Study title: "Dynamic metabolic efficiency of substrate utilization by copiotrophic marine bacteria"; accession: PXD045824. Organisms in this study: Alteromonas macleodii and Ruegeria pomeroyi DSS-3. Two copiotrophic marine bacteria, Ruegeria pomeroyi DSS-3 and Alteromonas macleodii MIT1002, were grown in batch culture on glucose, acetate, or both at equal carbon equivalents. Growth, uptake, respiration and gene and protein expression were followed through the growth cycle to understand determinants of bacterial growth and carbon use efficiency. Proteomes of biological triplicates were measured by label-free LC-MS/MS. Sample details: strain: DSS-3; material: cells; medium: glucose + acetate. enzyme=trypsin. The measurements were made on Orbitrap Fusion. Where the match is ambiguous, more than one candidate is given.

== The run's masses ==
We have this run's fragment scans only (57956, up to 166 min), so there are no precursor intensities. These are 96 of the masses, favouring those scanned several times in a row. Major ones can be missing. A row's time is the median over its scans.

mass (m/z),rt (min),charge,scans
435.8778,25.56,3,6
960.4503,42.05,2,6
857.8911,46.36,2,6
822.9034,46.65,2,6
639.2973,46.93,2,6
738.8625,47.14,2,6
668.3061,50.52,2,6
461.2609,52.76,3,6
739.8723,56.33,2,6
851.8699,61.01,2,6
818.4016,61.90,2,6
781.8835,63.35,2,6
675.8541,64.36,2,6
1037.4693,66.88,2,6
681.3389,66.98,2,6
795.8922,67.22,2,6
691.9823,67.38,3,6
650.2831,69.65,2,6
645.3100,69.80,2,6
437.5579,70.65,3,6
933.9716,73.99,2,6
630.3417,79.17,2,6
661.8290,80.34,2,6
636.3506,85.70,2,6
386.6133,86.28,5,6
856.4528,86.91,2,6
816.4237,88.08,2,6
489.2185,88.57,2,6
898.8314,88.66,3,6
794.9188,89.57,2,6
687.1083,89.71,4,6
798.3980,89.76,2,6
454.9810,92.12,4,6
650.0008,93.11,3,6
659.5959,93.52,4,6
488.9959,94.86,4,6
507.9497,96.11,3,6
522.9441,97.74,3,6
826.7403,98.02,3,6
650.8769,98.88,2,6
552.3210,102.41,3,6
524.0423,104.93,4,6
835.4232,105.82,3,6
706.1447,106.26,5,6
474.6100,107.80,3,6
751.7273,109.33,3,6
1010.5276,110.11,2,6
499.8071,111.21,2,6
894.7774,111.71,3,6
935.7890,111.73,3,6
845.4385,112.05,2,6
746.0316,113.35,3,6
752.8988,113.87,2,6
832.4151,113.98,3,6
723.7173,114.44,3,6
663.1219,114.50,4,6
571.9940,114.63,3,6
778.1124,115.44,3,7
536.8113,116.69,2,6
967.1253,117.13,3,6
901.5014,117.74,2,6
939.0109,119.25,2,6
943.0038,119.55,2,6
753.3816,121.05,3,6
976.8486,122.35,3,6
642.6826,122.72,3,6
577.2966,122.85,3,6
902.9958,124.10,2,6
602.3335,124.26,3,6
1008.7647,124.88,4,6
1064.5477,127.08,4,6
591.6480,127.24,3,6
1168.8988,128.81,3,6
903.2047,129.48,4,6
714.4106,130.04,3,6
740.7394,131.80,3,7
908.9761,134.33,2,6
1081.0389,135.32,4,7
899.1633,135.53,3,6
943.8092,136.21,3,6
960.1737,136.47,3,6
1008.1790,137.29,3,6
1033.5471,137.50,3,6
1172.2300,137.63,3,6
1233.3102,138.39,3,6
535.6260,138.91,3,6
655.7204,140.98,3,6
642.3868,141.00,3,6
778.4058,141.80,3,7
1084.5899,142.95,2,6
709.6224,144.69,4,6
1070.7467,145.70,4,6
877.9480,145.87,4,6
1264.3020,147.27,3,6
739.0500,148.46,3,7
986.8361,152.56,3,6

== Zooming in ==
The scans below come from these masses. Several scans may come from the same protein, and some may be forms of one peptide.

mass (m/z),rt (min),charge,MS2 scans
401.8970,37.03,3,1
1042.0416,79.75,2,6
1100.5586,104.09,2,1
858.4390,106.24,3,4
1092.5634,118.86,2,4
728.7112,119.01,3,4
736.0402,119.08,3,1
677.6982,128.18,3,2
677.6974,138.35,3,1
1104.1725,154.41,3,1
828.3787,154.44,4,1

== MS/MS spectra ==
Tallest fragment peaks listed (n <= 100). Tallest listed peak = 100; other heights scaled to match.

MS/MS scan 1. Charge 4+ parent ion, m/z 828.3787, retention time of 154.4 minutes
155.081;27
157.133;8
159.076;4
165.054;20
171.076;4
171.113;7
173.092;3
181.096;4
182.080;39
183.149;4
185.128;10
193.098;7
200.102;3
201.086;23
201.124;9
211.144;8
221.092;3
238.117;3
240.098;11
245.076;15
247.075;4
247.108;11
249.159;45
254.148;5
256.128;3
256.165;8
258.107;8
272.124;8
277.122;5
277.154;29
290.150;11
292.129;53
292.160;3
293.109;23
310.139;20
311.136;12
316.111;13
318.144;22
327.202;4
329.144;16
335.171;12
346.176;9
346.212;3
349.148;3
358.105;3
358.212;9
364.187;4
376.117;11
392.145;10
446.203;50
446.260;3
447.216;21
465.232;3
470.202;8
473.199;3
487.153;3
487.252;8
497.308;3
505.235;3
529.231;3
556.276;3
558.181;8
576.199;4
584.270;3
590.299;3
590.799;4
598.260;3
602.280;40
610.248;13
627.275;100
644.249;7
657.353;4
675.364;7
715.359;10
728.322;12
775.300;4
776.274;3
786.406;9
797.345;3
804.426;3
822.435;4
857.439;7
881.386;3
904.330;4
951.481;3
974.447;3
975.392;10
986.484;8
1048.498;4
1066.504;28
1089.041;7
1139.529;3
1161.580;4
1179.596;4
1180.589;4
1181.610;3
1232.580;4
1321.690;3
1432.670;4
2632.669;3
Fragment matches:
ion	m/z
y1	182.080
internal TPG-H2O	238.117
a2	249.159
internal TPG	256.128
internal IAA	256.165
internal AAE	272.124
b2	277.154
y2-H2O	292.129
y2-NH3	293.109
y2	310.139
internal AEQ-H2O	311.136
internal DEA	316.111
internal PGY	318.144
internal AEQ	329.144
b3-H2O	346.176
internal GYQ	349.148
internal EMD-H2O	358.105
internal PLF	358.212
b3	364.187
internal EMD	376.117
internal FED	392.145
internal PGYQ	446.203
b4-H2O	447.216
b4	465.232
y3	473.199
internal PLFE	487.252
internal PLFED	602.280
y5-NH3	610.248
y5	627.275
b6-H2O	657.353
b6	675.364
internal PLFEDI	715.359
y6	728.322
y7-H2O	797.345
b7-H2O	804.426
b7	822.435
b8	951.481
b9-H2O	1048.498
b9	1066.504
y11-H2O	1139.529
b10-H2O	1161.580
b10	1179.596
b10 iso1	1180.589
Interpretation: YLSTPLFEDIAAEMDEAEQALSASTPGYQY (fairly confident)
From: Cysteine synthase B (cysK, Q5LR83)

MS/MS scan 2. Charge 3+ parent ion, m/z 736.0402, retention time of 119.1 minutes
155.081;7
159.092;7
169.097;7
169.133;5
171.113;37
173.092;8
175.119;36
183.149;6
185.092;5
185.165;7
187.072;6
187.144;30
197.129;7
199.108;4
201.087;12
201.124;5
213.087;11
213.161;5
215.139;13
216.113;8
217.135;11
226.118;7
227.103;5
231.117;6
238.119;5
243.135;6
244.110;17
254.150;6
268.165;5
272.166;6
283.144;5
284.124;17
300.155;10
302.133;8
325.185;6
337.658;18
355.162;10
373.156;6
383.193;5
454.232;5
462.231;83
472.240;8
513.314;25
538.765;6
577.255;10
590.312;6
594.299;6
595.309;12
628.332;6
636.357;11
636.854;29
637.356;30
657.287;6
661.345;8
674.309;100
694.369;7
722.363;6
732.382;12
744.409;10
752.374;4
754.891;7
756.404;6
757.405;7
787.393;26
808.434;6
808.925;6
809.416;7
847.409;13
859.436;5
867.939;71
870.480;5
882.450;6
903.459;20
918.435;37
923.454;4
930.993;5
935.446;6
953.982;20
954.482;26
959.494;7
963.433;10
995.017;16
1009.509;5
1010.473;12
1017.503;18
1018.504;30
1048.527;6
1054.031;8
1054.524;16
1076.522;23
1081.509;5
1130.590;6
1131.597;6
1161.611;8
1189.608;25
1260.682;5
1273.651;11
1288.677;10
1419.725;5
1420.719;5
Fragment matches:
ion	m/z
internal TA-H2O	155.081
internal AP	169.097
b2	171.113
internal TA	173.092
y1	175.119
internal PD-CO	185.092
internal VL-CO	185.165
internal GE	187.072
internal AE	201.087
internal PD	213.087
internal VL	213.161
internal VM	231.117
internal AET-H2O	284.124
b3	300.155
internal AET	302.133
y6 2+	337.658
b4-H2O	383.193
b5-H2O	454.232
y4	462.231
b5	472.240
y5	577.255
y6-NH3	657.287
y6	674.309
y7	787.393
y16 2+	867.939
y17 2+	903.459
y8	918.435
a10	935.446
y18 2+	953.982
y18 2+ iso1	954.482
b10	963.433
y9	1017.503
y19 2+	1018.504
a11	1048.527
b11	1076.522
y10	1130.590
y10 iso1	1131.597
a12	1161.611
b12	1189.608
a13	1260.682
b13	1288.677
b14	1419.725
b14 iso1	1420.719
Interpretation: VAETAPEGSVLLVMLPDTGER plus a sodium ion in place of a proton (+21.982 Da), site not determined (fairly confident)
From: Cysteine synthase B (cysK, Q5LR83)

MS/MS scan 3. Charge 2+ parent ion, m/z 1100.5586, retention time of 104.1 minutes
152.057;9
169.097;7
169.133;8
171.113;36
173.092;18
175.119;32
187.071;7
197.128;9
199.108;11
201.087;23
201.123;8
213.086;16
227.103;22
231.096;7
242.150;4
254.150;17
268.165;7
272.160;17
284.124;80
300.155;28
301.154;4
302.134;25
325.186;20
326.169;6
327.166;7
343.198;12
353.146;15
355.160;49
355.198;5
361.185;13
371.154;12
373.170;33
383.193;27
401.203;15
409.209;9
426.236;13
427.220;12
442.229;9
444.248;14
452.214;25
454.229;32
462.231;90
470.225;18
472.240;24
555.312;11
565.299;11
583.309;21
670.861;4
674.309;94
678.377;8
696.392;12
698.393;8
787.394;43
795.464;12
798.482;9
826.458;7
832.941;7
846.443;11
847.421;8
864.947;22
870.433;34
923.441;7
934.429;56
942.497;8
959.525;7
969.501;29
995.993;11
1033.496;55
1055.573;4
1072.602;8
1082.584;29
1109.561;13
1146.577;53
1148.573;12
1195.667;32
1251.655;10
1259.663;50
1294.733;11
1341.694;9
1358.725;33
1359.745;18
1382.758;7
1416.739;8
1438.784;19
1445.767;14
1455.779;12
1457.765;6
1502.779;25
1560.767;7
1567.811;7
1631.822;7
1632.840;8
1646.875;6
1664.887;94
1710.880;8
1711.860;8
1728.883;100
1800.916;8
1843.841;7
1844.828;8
Compared with scan 2, this peptide measures about 6.00 Da lighter. Recurring here: that scan's b2, b3, b5, y1, y4, y6 and y7. Moved by the same mass, divided by the ion's charge: scan 2's y16 2+ to 864.947.
Fragment matches:
ion	m/z
internal AP	169.097
b2	171.113
internal TA	173.092
y1	175.119
internal EG	187.071
internal PE-CO	199.108
internal AE	201.087
internal PD	213.086
internal PE	227.103
internal ET	231.096
a3	272.160
internal PEG	284.124
b3	300.155
internal AET	302.134
internal LPD	326.169
internal APEG	355.160
y3	361.185
internal PEGS	371.154
internal AETA	373.170
b4-H2O	383.193
b4	401.203
internal LPDT	427.220
a5	444.248
b5-H2O	454.229
y4	462.231
internal PEGSV	470.225
b5	472.240
internal PEGSVL	583.309
y12-H2O 2+	670.861
y6	674.309
y7	787.394
y16-CH4SO 2+	832.941
y16 2+	864.947
y8-CH4SO	870.433
b10-H2O	923.441
y8	934.429
y9-CH4SO	969.501
y9	1033.496
y10-CH4SO	1082.584
y10	1146.577
y11-CH4SO	1195.667
y11	1259.663
y12-CH4SO	1294.733
y12	1358.725
y14-CH4SO	1438.784
y13	1445.767
y14	1502.779
y15	1631.822
y16-CH4SO	1664.887
y16-H2O	1710.880
y16-NH3	1711.860
y16	1728.883
Interpretation: VAETAPEGSVLLVM(+15.99)LPDTGER (confident)
From: Cysteine synthase B (cysK, Q5LR83)

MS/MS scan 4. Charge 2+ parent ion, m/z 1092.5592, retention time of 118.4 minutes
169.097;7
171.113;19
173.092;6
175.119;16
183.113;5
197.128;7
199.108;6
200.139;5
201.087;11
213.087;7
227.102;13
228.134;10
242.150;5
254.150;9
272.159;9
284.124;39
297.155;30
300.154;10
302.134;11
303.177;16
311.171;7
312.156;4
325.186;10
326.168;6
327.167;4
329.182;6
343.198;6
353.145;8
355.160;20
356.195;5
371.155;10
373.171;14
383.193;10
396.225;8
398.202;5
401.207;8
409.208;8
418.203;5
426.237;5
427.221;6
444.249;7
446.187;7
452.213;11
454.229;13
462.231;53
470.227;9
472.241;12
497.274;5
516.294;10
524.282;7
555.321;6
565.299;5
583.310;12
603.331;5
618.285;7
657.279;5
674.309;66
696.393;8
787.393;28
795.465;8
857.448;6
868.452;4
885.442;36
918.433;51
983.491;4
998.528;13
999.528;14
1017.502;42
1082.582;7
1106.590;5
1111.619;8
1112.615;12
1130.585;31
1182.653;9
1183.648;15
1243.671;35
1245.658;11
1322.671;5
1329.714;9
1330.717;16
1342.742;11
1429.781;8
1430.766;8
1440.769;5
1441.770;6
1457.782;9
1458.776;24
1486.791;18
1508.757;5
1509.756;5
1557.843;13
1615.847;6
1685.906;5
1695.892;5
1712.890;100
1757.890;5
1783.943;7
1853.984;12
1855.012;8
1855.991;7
Against scan 3, the neutral mass is about 16.00 Da lighter. The peaks in common include that scan's b2, b3, b4, b5, y1, y4, y6 and y7. Shifted by that mass: scan 3's y8 to 918.433, y9 to 1017.502, y10 to 1130.585, y11 to 1243.671, y12 to 1342.742.
Fragment matches:
ion	m/z
internal AP	169.097
b2	171.113
internal TA	173.092
y1	175.119
internal PE-CO	199.108
internal AE	201.087
internal PD	213.087
internal PE	227.102
a3	272.159
internal PEG	284.124
b3	300.154
internal AET	302.134
internal LPD	326.168
internal APEG	355.160
internal PEGS	371.155
internal AETA	373.171
b4-H2O	383.193
b4	401.207
internal LPDT	427.221
a5	444.249
b5-H2O	454.229
y4	462.231
internal PEGSV	470.227
b5	472.241
internal PEGSVL	583.310
y6-NH3	657.279
y6	674.309
y7	787.393
y8	918.433
y9	1017.502
y10	1130.585
y11	1243.671
y12	1342.742
y13	1429.781
y14	1486.791
y15	1615.847
y16	1712.890
Interpretation: VAETAPEGSVLLVMLPDTGER (confident)
From: Cysteine synthase B (cysK, Q5LR83)

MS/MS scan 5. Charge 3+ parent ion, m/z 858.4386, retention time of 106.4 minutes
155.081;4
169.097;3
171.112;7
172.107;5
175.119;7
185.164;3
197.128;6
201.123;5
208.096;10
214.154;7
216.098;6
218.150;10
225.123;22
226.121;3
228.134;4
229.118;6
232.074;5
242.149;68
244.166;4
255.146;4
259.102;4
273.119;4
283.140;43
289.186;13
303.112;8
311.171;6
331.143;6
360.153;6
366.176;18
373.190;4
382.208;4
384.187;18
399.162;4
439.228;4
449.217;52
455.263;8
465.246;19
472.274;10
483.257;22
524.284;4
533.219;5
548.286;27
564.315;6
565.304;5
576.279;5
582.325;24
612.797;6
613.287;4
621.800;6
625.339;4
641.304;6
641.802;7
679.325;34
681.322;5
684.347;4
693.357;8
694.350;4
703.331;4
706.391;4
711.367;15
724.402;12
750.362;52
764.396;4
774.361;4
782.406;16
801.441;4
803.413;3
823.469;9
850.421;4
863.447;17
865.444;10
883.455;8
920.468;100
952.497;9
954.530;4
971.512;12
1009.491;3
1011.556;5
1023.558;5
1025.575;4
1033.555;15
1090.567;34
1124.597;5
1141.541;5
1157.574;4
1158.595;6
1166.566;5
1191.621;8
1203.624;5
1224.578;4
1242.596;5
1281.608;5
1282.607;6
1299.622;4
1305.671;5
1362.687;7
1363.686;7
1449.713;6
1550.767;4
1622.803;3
Fragment matches:
ion	m/z
internal PG	155.081
internal GI	171.112
y2-NH3	201.123
a2	214.154
internal NT	216.098
y2	218.150
b2-NH3	225.123
internal QP	226.121
internal GIG	228.134
internal VE	229.118
internal C(+57.02)A	232.074
b2	242.149
internal SGN	259.102
internal GNT	273.119
internal QPG	283.140
y3	289.186
internal C(+57.02)AA	303.112
internal VC(+57.02)A	331.143
internal TSGN	360.153
internal GLAM	373.190
internal PGQT	384.187
y4	449.217
internal PGQTV	483.257
b5	524.284
y5	548.286
internal PGQTVV	582.325
y6	679.325
b7-H2O	706.391
b7	724.402
y7	750.362
b8	823.469
y8	863.447
y9	920.468
b9	952.497
b10	1023.558
y10	1033.555
y11	1090.567
b11	1124.597
y24-H2O 2+	1157.574
y12	1191.621
y13	1305.671
y14	1362.687
y14 iso1	1363.686
y15	1449.713
y16	1550.767
Interpretation: LQPGQTVVEATSGNTGIGLAMVC(+57.02)AAK (confident)
From: Cysteine synthase B (cysK, Q5LR83)

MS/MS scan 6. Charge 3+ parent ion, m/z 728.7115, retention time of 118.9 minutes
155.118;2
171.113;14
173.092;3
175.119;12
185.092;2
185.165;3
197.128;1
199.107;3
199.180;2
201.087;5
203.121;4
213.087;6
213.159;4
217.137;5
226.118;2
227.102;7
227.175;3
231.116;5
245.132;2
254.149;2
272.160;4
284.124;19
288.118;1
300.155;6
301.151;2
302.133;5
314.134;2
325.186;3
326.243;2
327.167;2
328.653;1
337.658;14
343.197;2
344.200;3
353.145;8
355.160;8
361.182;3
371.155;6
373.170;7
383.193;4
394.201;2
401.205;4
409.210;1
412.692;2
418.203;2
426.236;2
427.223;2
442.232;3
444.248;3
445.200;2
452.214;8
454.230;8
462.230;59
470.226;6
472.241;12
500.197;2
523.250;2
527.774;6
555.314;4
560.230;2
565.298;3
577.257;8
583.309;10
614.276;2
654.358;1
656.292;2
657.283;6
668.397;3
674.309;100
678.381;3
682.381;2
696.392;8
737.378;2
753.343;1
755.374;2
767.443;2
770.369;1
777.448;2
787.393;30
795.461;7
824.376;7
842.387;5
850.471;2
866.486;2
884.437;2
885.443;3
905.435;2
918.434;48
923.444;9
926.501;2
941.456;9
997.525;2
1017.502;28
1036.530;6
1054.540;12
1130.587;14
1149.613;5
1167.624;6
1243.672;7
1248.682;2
Same neutral mass as scan 4, at another charge and at about the same time. Shared peaks include scan 4's y1, y4, y6, y7, y8, y9, y10 and y11.
Fragment matches:
ion	m/z
b2	171.113
internal TA	173.092
y1	175.119
internal PD-CO	185.092
internal VL-CO	185.165
internal PE-CO	199.107
internal LL-CO	199.180
internal AE	201.087
internal VM-CO	203.121
internal PD	213.087
internal VL	213.159
internal ML-CO	217.137
internal PE	227.102
internal LL	227.175
internal VM	231.116
internal ML	245.132
a3	272.160
internal PEG	284.124
internal TGE	288.118
b3	300.155
internal AET	302.133
internal PDT	314.134
internal VLL	326.243
y6-H2O 2+	328.653
y6 2+	337.658
internal LVM	344.200
internal APEG	355.160
y3	361.182
internal PEGS	371.155
internal AETA	373.170
b4-H2O	383.193
y7 2+	394.201
b4	401.205
a5	444.248
y4-NH3	445.200
b5-H2O	454.230
y4	462.230
internal PEGSV	470.226
b5	472.241
internal PDTGE	500.197
y5-NH3	560.230
y5	577.257
internal PEGSVL	583.309
y6-H2O	656.292
y6-NH3	657.283
y6	674.309
y7-NH3	770.369
y7	787.393
b9-H2O	824.376
b9	842.387
y8	918.434
b10-H2O	923.444
b10	941.456
y9	1017.502
b11-H2O	1036.530
b11	1054.540
y10	1130.587
b12-H2O	1149.613
b12	1167.624
y11	1243.672
b13-H2O	1248.682
Interpretation: VAETAPEGSVLLVMLPDTGER (confident)
From: Cysteine synthase B (cysK, Q5LR83)

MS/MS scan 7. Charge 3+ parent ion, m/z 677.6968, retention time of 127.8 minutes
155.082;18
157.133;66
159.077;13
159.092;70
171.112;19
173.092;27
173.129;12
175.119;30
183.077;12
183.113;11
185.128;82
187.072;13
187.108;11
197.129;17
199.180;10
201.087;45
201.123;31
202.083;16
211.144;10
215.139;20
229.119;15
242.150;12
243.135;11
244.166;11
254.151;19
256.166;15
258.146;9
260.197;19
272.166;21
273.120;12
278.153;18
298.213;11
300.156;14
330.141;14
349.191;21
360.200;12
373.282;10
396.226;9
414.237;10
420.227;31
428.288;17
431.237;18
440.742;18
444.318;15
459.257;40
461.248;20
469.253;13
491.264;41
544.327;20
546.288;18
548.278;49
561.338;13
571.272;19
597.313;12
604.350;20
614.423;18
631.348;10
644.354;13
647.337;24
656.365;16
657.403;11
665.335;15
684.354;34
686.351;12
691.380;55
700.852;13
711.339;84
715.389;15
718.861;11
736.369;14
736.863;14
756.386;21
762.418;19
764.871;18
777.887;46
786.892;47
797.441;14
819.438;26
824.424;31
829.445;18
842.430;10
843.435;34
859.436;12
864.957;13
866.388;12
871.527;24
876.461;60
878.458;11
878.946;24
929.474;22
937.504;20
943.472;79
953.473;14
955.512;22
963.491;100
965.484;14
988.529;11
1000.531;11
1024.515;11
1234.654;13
Fragment matches:
ion	m/z
a2	157.133
b2	185.128
internal SGG	202.083
b3	256.166
internal GIS	258.146
internal SGGA	273.120
y2	278.153
internal EGI	300.156
y3	349.191
y4	420.227
y5	491.264
b6	571.272
y6	604.350
a7	656.365
b7	684.354
y7	691.380
y8	762.418
b8	797.441
y9	819.438
y10-NH3	859.436
y10	876.461
b10-H2O	937.504
b10	955.512
y11	963.491
y14	1234.654
Interpretation: LAAEEGILTGISGGASLAAAMK (confident)
From: Cysteine synthase B (cysK, Q5LR83)

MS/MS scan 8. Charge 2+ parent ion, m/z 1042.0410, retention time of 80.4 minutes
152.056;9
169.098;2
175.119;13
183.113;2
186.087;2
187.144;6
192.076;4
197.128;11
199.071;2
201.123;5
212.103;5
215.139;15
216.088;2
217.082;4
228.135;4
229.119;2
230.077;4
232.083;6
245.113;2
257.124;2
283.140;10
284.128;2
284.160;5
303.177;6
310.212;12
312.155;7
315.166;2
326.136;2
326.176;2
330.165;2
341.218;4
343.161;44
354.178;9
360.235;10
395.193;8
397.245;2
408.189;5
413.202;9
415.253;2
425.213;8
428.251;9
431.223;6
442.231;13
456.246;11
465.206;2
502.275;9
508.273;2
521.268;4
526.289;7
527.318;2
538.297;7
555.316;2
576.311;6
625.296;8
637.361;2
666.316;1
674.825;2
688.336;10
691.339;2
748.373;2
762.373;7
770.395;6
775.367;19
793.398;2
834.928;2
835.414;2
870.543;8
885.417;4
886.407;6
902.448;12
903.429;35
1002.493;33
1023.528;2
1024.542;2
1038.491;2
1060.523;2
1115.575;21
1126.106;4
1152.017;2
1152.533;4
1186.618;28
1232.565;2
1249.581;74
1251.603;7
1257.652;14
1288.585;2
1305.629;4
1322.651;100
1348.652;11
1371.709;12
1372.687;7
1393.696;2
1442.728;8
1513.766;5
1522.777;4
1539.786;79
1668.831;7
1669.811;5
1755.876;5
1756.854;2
Fragment matches:
ion	m/z
internal PA	169.098
y1	175.119
internal LS-H2O	183.113
internal AN	186.087
a2	187.144
b2-H2O	197.128
internal SE-H2O	199.071
internal LS	201.123
b2	215.139
internal SE	217.082
internal VQ	228.135
internal QQ	257.124
internal PAN	283.140
y2	303.177
b3-H2O	310.212
internal LSE-H2O	312.155
internal VQS	315.166
internal LSE	330.165
internal LVQ	341.218
internal PANA	354.178
b4-H2O	397.245
b4	415.253
internal PANAA	425.213
internal LVQS	428.251
y4	502.275
b5-H2O	526.289
internal PANAAL	538.297
y6	688.336
y15 2+	770.395
y7	775.367
y16 2+	834.928
y8-H2O	885.417
y8-NH3	886.407
y8	903.429
y9	1002.493
y10	1115.575
y11	1186.618
y12	1257.652
y13	1371.709
y14	1442.728
y15-NH3	1522.777
y15	1539.786
y16	1668.831
y17	1755.876
Interpretation: ITLSEPANAALVQSGEAQQR (confident)
From: Cysteine synthase B (cysK, Q5LR83)

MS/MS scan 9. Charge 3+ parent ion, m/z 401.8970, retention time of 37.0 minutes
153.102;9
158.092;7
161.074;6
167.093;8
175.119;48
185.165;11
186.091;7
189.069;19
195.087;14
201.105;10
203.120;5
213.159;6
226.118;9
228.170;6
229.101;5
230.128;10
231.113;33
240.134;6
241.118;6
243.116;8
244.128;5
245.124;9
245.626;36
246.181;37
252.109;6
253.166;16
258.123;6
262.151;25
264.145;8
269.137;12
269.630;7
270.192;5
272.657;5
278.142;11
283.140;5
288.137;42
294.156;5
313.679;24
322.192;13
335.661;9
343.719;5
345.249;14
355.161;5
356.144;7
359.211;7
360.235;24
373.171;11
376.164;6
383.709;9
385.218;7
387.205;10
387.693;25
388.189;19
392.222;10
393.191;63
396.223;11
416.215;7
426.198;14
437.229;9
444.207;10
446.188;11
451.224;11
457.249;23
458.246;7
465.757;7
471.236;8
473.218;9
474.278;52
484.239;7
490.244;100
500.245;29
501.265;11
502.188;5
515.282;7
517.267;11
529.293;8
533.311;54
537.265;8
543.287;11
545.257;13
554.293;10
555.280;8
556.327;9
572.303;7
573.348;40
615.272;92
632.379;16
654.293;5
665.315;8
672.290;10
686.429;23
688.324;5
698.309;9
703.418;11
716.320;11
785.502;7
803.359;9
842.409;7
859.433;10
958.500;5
Fragment matches:
ion	m/z
y2-H2O	228.170
b2-H2O	240.134
b2-NH3	241.118
y2	246.181
b5-NH3 2+	278.142
y3	345.249
b3-H2O	355.161
b3-NH3	356.144
b3	373.171
p-NH3 3+	396.223
b9-NH3 2+	471.236
b4-NH3	484.239
b4	501.265
b10 2+	529.293
y5	533.311
b5-H2O	554.293
b5-NH3	555.280
b5	572.303
y6	632.379
y7	703.418
b8-NH3	842.409
b8	859.433
b9	958.500
Interpretation: KEDKAVGMVVK (confident)
From: Cysteine synthase B (cysK, Q5LR83)
Another precursor seems to contribute: LRDDDTPMSR, 3+, precursor 402.52. Ions: y1 175.119, y2 262.151, b2 270.192, b3 385.218, y3 393.191, y4 490.244, b4 500.245, b5 615.272, b6 716.320

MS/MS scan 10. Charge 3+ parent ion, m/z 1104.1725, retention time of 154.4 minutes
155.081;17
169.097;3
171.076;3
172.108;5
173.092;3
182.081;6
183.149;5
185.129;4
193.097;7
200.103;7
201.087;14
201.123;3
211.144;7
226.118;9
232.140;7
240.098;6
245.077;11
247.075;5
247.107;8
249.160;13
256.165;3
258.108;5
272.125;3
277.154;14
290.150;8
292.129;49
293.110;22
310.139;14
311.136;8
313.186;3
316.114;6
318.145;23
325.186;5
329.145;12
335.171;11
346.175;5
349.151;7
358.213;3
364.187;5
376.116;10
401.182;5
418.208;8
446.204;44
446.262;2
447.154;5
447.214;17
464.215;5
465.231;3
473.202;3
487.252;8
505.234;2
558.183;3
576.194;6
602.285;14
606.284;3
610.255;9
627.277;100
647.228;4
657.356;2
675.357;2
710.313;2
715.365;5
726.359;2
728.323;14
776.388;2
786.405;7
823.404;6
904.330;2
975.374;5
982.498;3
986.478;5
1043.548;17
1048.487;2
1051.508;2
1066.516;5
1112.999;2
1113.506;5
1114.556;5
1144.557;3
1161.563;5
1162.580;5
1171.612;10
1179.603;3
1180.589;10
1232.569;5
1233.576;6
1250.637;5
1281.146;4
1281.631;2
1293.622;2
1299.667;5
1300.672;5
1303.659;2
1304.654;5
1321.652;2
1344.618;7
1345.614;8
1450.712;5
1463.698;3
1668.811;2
Same neutral mass as scan 1, in a different charge state and at about the same time. The peaks in common include that scan's b4, b9, b10, y1, y2, y3, y5 and y6.
Fragment matches:
ion	m/z
y1	182.081
a2	249.160
internal IAA	256.165
internal AAE	272.125
b2	277.154
y2-H2O	292.129
y2-NH3	293.110
y2	310.139
internal AEQ-H2O	311.136
internal QAL	313.186
internal DEA	316.114
internal PGY	318.145
internal AEQ	329.145
b3-H2O	346.175
internal GYQ	349.151
internal PLF	358.213
b3	364.187
internal EMD	376.116
internal PGYQ	446.204
internal AEMD	447.154
b4	465.231
y3	473.202
internal PLFE	487.252
internal PLFED	602.285
y5-NH3	610.255
y5	627.277
b6-H2O	657.356
y6-H2O	710.313
internal PLFEDI	715.365
y6	728.323
b9-H2O	1048.487
b9	1066.516
b10	1179.603
b11	1250.637
b12-H2O	1303.659
b12	1321.652
b13	1450.712
Interpretation: YLSTPLFEDIAAEMDEAEQALSASTPGYQY (fairly confident)
From: Cysteine synthase B (cysK, Q5LR83)

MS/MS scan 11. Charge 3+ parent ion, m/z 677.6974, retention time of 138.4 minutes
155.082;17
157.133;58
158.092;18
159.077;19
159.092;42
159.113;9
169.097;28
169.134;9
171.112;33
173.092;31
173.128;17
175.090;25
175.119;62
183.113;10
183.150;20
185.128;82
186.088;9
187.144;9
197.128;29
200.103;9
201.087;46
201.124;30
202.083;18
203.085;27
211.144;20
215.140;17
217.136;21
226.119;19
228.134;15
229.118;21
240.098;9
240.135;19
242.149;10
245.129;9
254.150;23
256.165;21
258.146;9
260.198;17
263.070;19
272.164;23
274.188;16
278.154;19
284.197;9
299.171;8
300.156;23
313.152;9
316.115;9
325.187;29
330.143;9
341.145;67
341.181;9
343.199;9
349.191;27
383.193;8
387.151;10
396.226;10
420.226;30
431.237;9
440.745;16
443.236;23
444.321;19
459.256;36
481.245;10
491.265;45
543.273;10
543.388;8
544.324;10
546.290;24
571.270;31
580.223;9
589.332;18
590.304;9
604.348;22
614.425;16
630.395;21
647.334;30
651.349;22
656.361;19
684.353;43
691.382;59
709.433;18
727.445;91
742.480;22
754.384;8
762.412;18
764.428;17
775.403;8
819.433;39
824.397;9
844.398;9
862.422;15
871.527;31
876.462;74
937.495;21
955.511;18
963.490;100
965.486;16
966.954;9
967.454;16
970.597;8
Same precursor as scan 7, but 11 min later. Recurring here: that scan's y4, y5, y6, y7, y8, y9, y10 and y11.
Fragment matches:
ion	m/z
a2	157.133
b2	185.128
internal GGA	186.088
internal SGG	202.083
internal GIS-H2O	240.135
b3	256.165
internal GIS	258.146
y2	278.154
internal GIL	284.197
internal EGI	300.156
internal EEG	316.115
internal ASLA	343.199
y3	349.191
internal AEEG	387.151
y4	420.226
y5	491.265
a6	543.273
b6	571.270
y6	604.348
a7	656.361
b7	684.353
y7	691.382
y8	762.412
y9	819.433
y10	876.462
b10-H2O	937.495
b10	955.511
y11	963.490
Interpretation: LAAEEGILTGISGGASLAAAMK (confident)
From: Cysteine synthase B (cysK, Q5LR83)

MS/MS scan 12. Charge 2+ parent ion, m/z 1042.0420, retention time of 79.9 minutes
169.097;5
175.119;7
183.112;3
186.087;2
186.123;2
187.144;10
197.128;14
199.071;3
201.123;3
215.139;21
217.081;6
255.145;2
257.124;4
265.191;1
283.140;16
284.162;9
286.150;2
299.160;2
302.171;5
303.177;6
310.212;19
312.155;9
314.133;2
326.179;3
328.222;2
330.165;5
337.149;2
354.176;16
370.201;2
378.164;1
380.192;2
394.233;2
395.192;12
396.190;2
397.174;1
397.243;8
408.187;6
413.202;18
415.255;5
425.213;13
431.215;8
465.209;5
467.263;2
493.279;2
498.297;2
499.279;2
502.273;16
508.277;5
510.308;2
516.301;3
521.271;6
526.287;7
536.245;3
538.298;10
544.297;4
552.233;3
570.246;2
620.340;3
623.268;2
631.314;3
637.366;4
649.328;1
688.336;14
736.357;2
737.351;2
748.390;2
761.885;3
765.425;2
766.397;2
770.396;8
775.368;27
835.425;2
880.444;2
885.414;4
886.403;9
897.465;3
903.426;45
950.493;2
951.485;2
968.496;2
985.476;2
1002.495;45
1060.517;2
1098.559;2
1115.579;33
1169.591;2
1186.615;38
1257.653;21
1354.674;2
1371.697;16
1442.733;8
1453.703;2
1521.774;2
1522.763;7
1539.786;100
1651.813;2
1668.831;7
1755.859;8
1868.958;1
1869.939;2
Same precursor as scan 8. The peaks in common include that scan's y11, y12, y13, y14, y15, y15 2+, y16 and y17.
Fragment matches:
ion	m/z
internal PA	169.097
y1	175.119
internal LS-H2O	183.112
internal AN	186.087
a2	187.144
b2-H2O	197.128
internal SE-H2O	199.071
internal LS	201.123
b2	215.139
internal SE	217.081
internal QQ	257.124
internal PAN	283.140
internal TLS-H2O	284.162
y2-NH3	286.150
internal TLS	302.171
y2	303.177
b3-H2O	310.212
internal LSE-H2O	312.155
internal SEP	314.133
b3	328.222
internal LSE	330.165
internal PANA	354.176
b4-H2O	397.243
b4	415.255
internal PANAA	425.213
internal TLSE	431.215
y4	502.273
a5	516.301
b5-H2O	526.287
internal PANAAL	538.298
b5	544.297
y5	631.314
y6	688.336
y15-NH3 2+	761.885
y15 2+	770.396
y7	775.368
b9-NH3	880.444
y8-H2O	885.414
y8-NH3	886.403
b9	897.465
y8	903.426
b10-H2O	950.493
b10-NH3	951.485
b10	968.496
y9-NH3	985.476
y9	1002.495
y10-NH3	1098.559
y10	1115.579
y11-NH3	1169.591
y11	1186.615
y12	1257.653
y13-NH3	1354.674
y13	1371.697
y14	1442.733
y15-H2O	1521.774
y15-NH3	1522.763
y15	1539.786
y16-NH3	1651.813
y16	1668.831
y17	1755.859
y18	1868.958
Interpretation: ITLSEPANAALVQSGEAQQR (confident)
From: Cysteine synthase B (cysK, Q5LR83)

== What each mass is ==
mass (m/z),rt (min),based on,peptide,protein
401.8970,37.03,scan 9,KEDKAVGMVVK,cysK
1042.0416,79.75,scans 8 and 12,ITLSEPANAALVQSGEAQQR,cysK
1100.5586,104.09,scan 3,VAETAPEGSVLLVM(+15.99)LPDTGER,cysK
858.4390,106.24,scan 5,LQPGQTVVEATSGNTGIGLAMVC(+57.02)AAK,cysK
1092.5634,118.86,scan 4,VAETAPEGSVLLVMLPDTGER,cysK
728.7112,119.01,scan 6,VAETAPEGSVLLVMLPDTGER,cysK
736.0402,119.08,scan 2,VAETAPEGSVLLVMLPDTGER with a sodium ion in place of a proton (+21.982 Da) (unlocalised),cysK
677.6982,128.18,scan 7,LAAEEGILTGISGGASLAAAMK,cysK
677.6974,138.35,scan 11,LAAEEGILTGISGGASLAAAMK,cysK
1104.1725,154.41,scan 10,YLSTPLFEDIAAEMDEAEQALSASTPGYQY,cysK
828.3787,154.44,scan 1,YLSTPLFEDIAAEMDEAEQALSASTPGYQY,cysK

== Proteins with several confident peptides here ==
- Scans 1, 2, 3, 4, 5, 6, 7, 8, 9, 10, 11 and 12: 6 peptides of Cysteine synthase B (cysK, Q5LR83). These scans cover residues 68-93, 125-135, 206-225 and 282-354 of its 354 residues.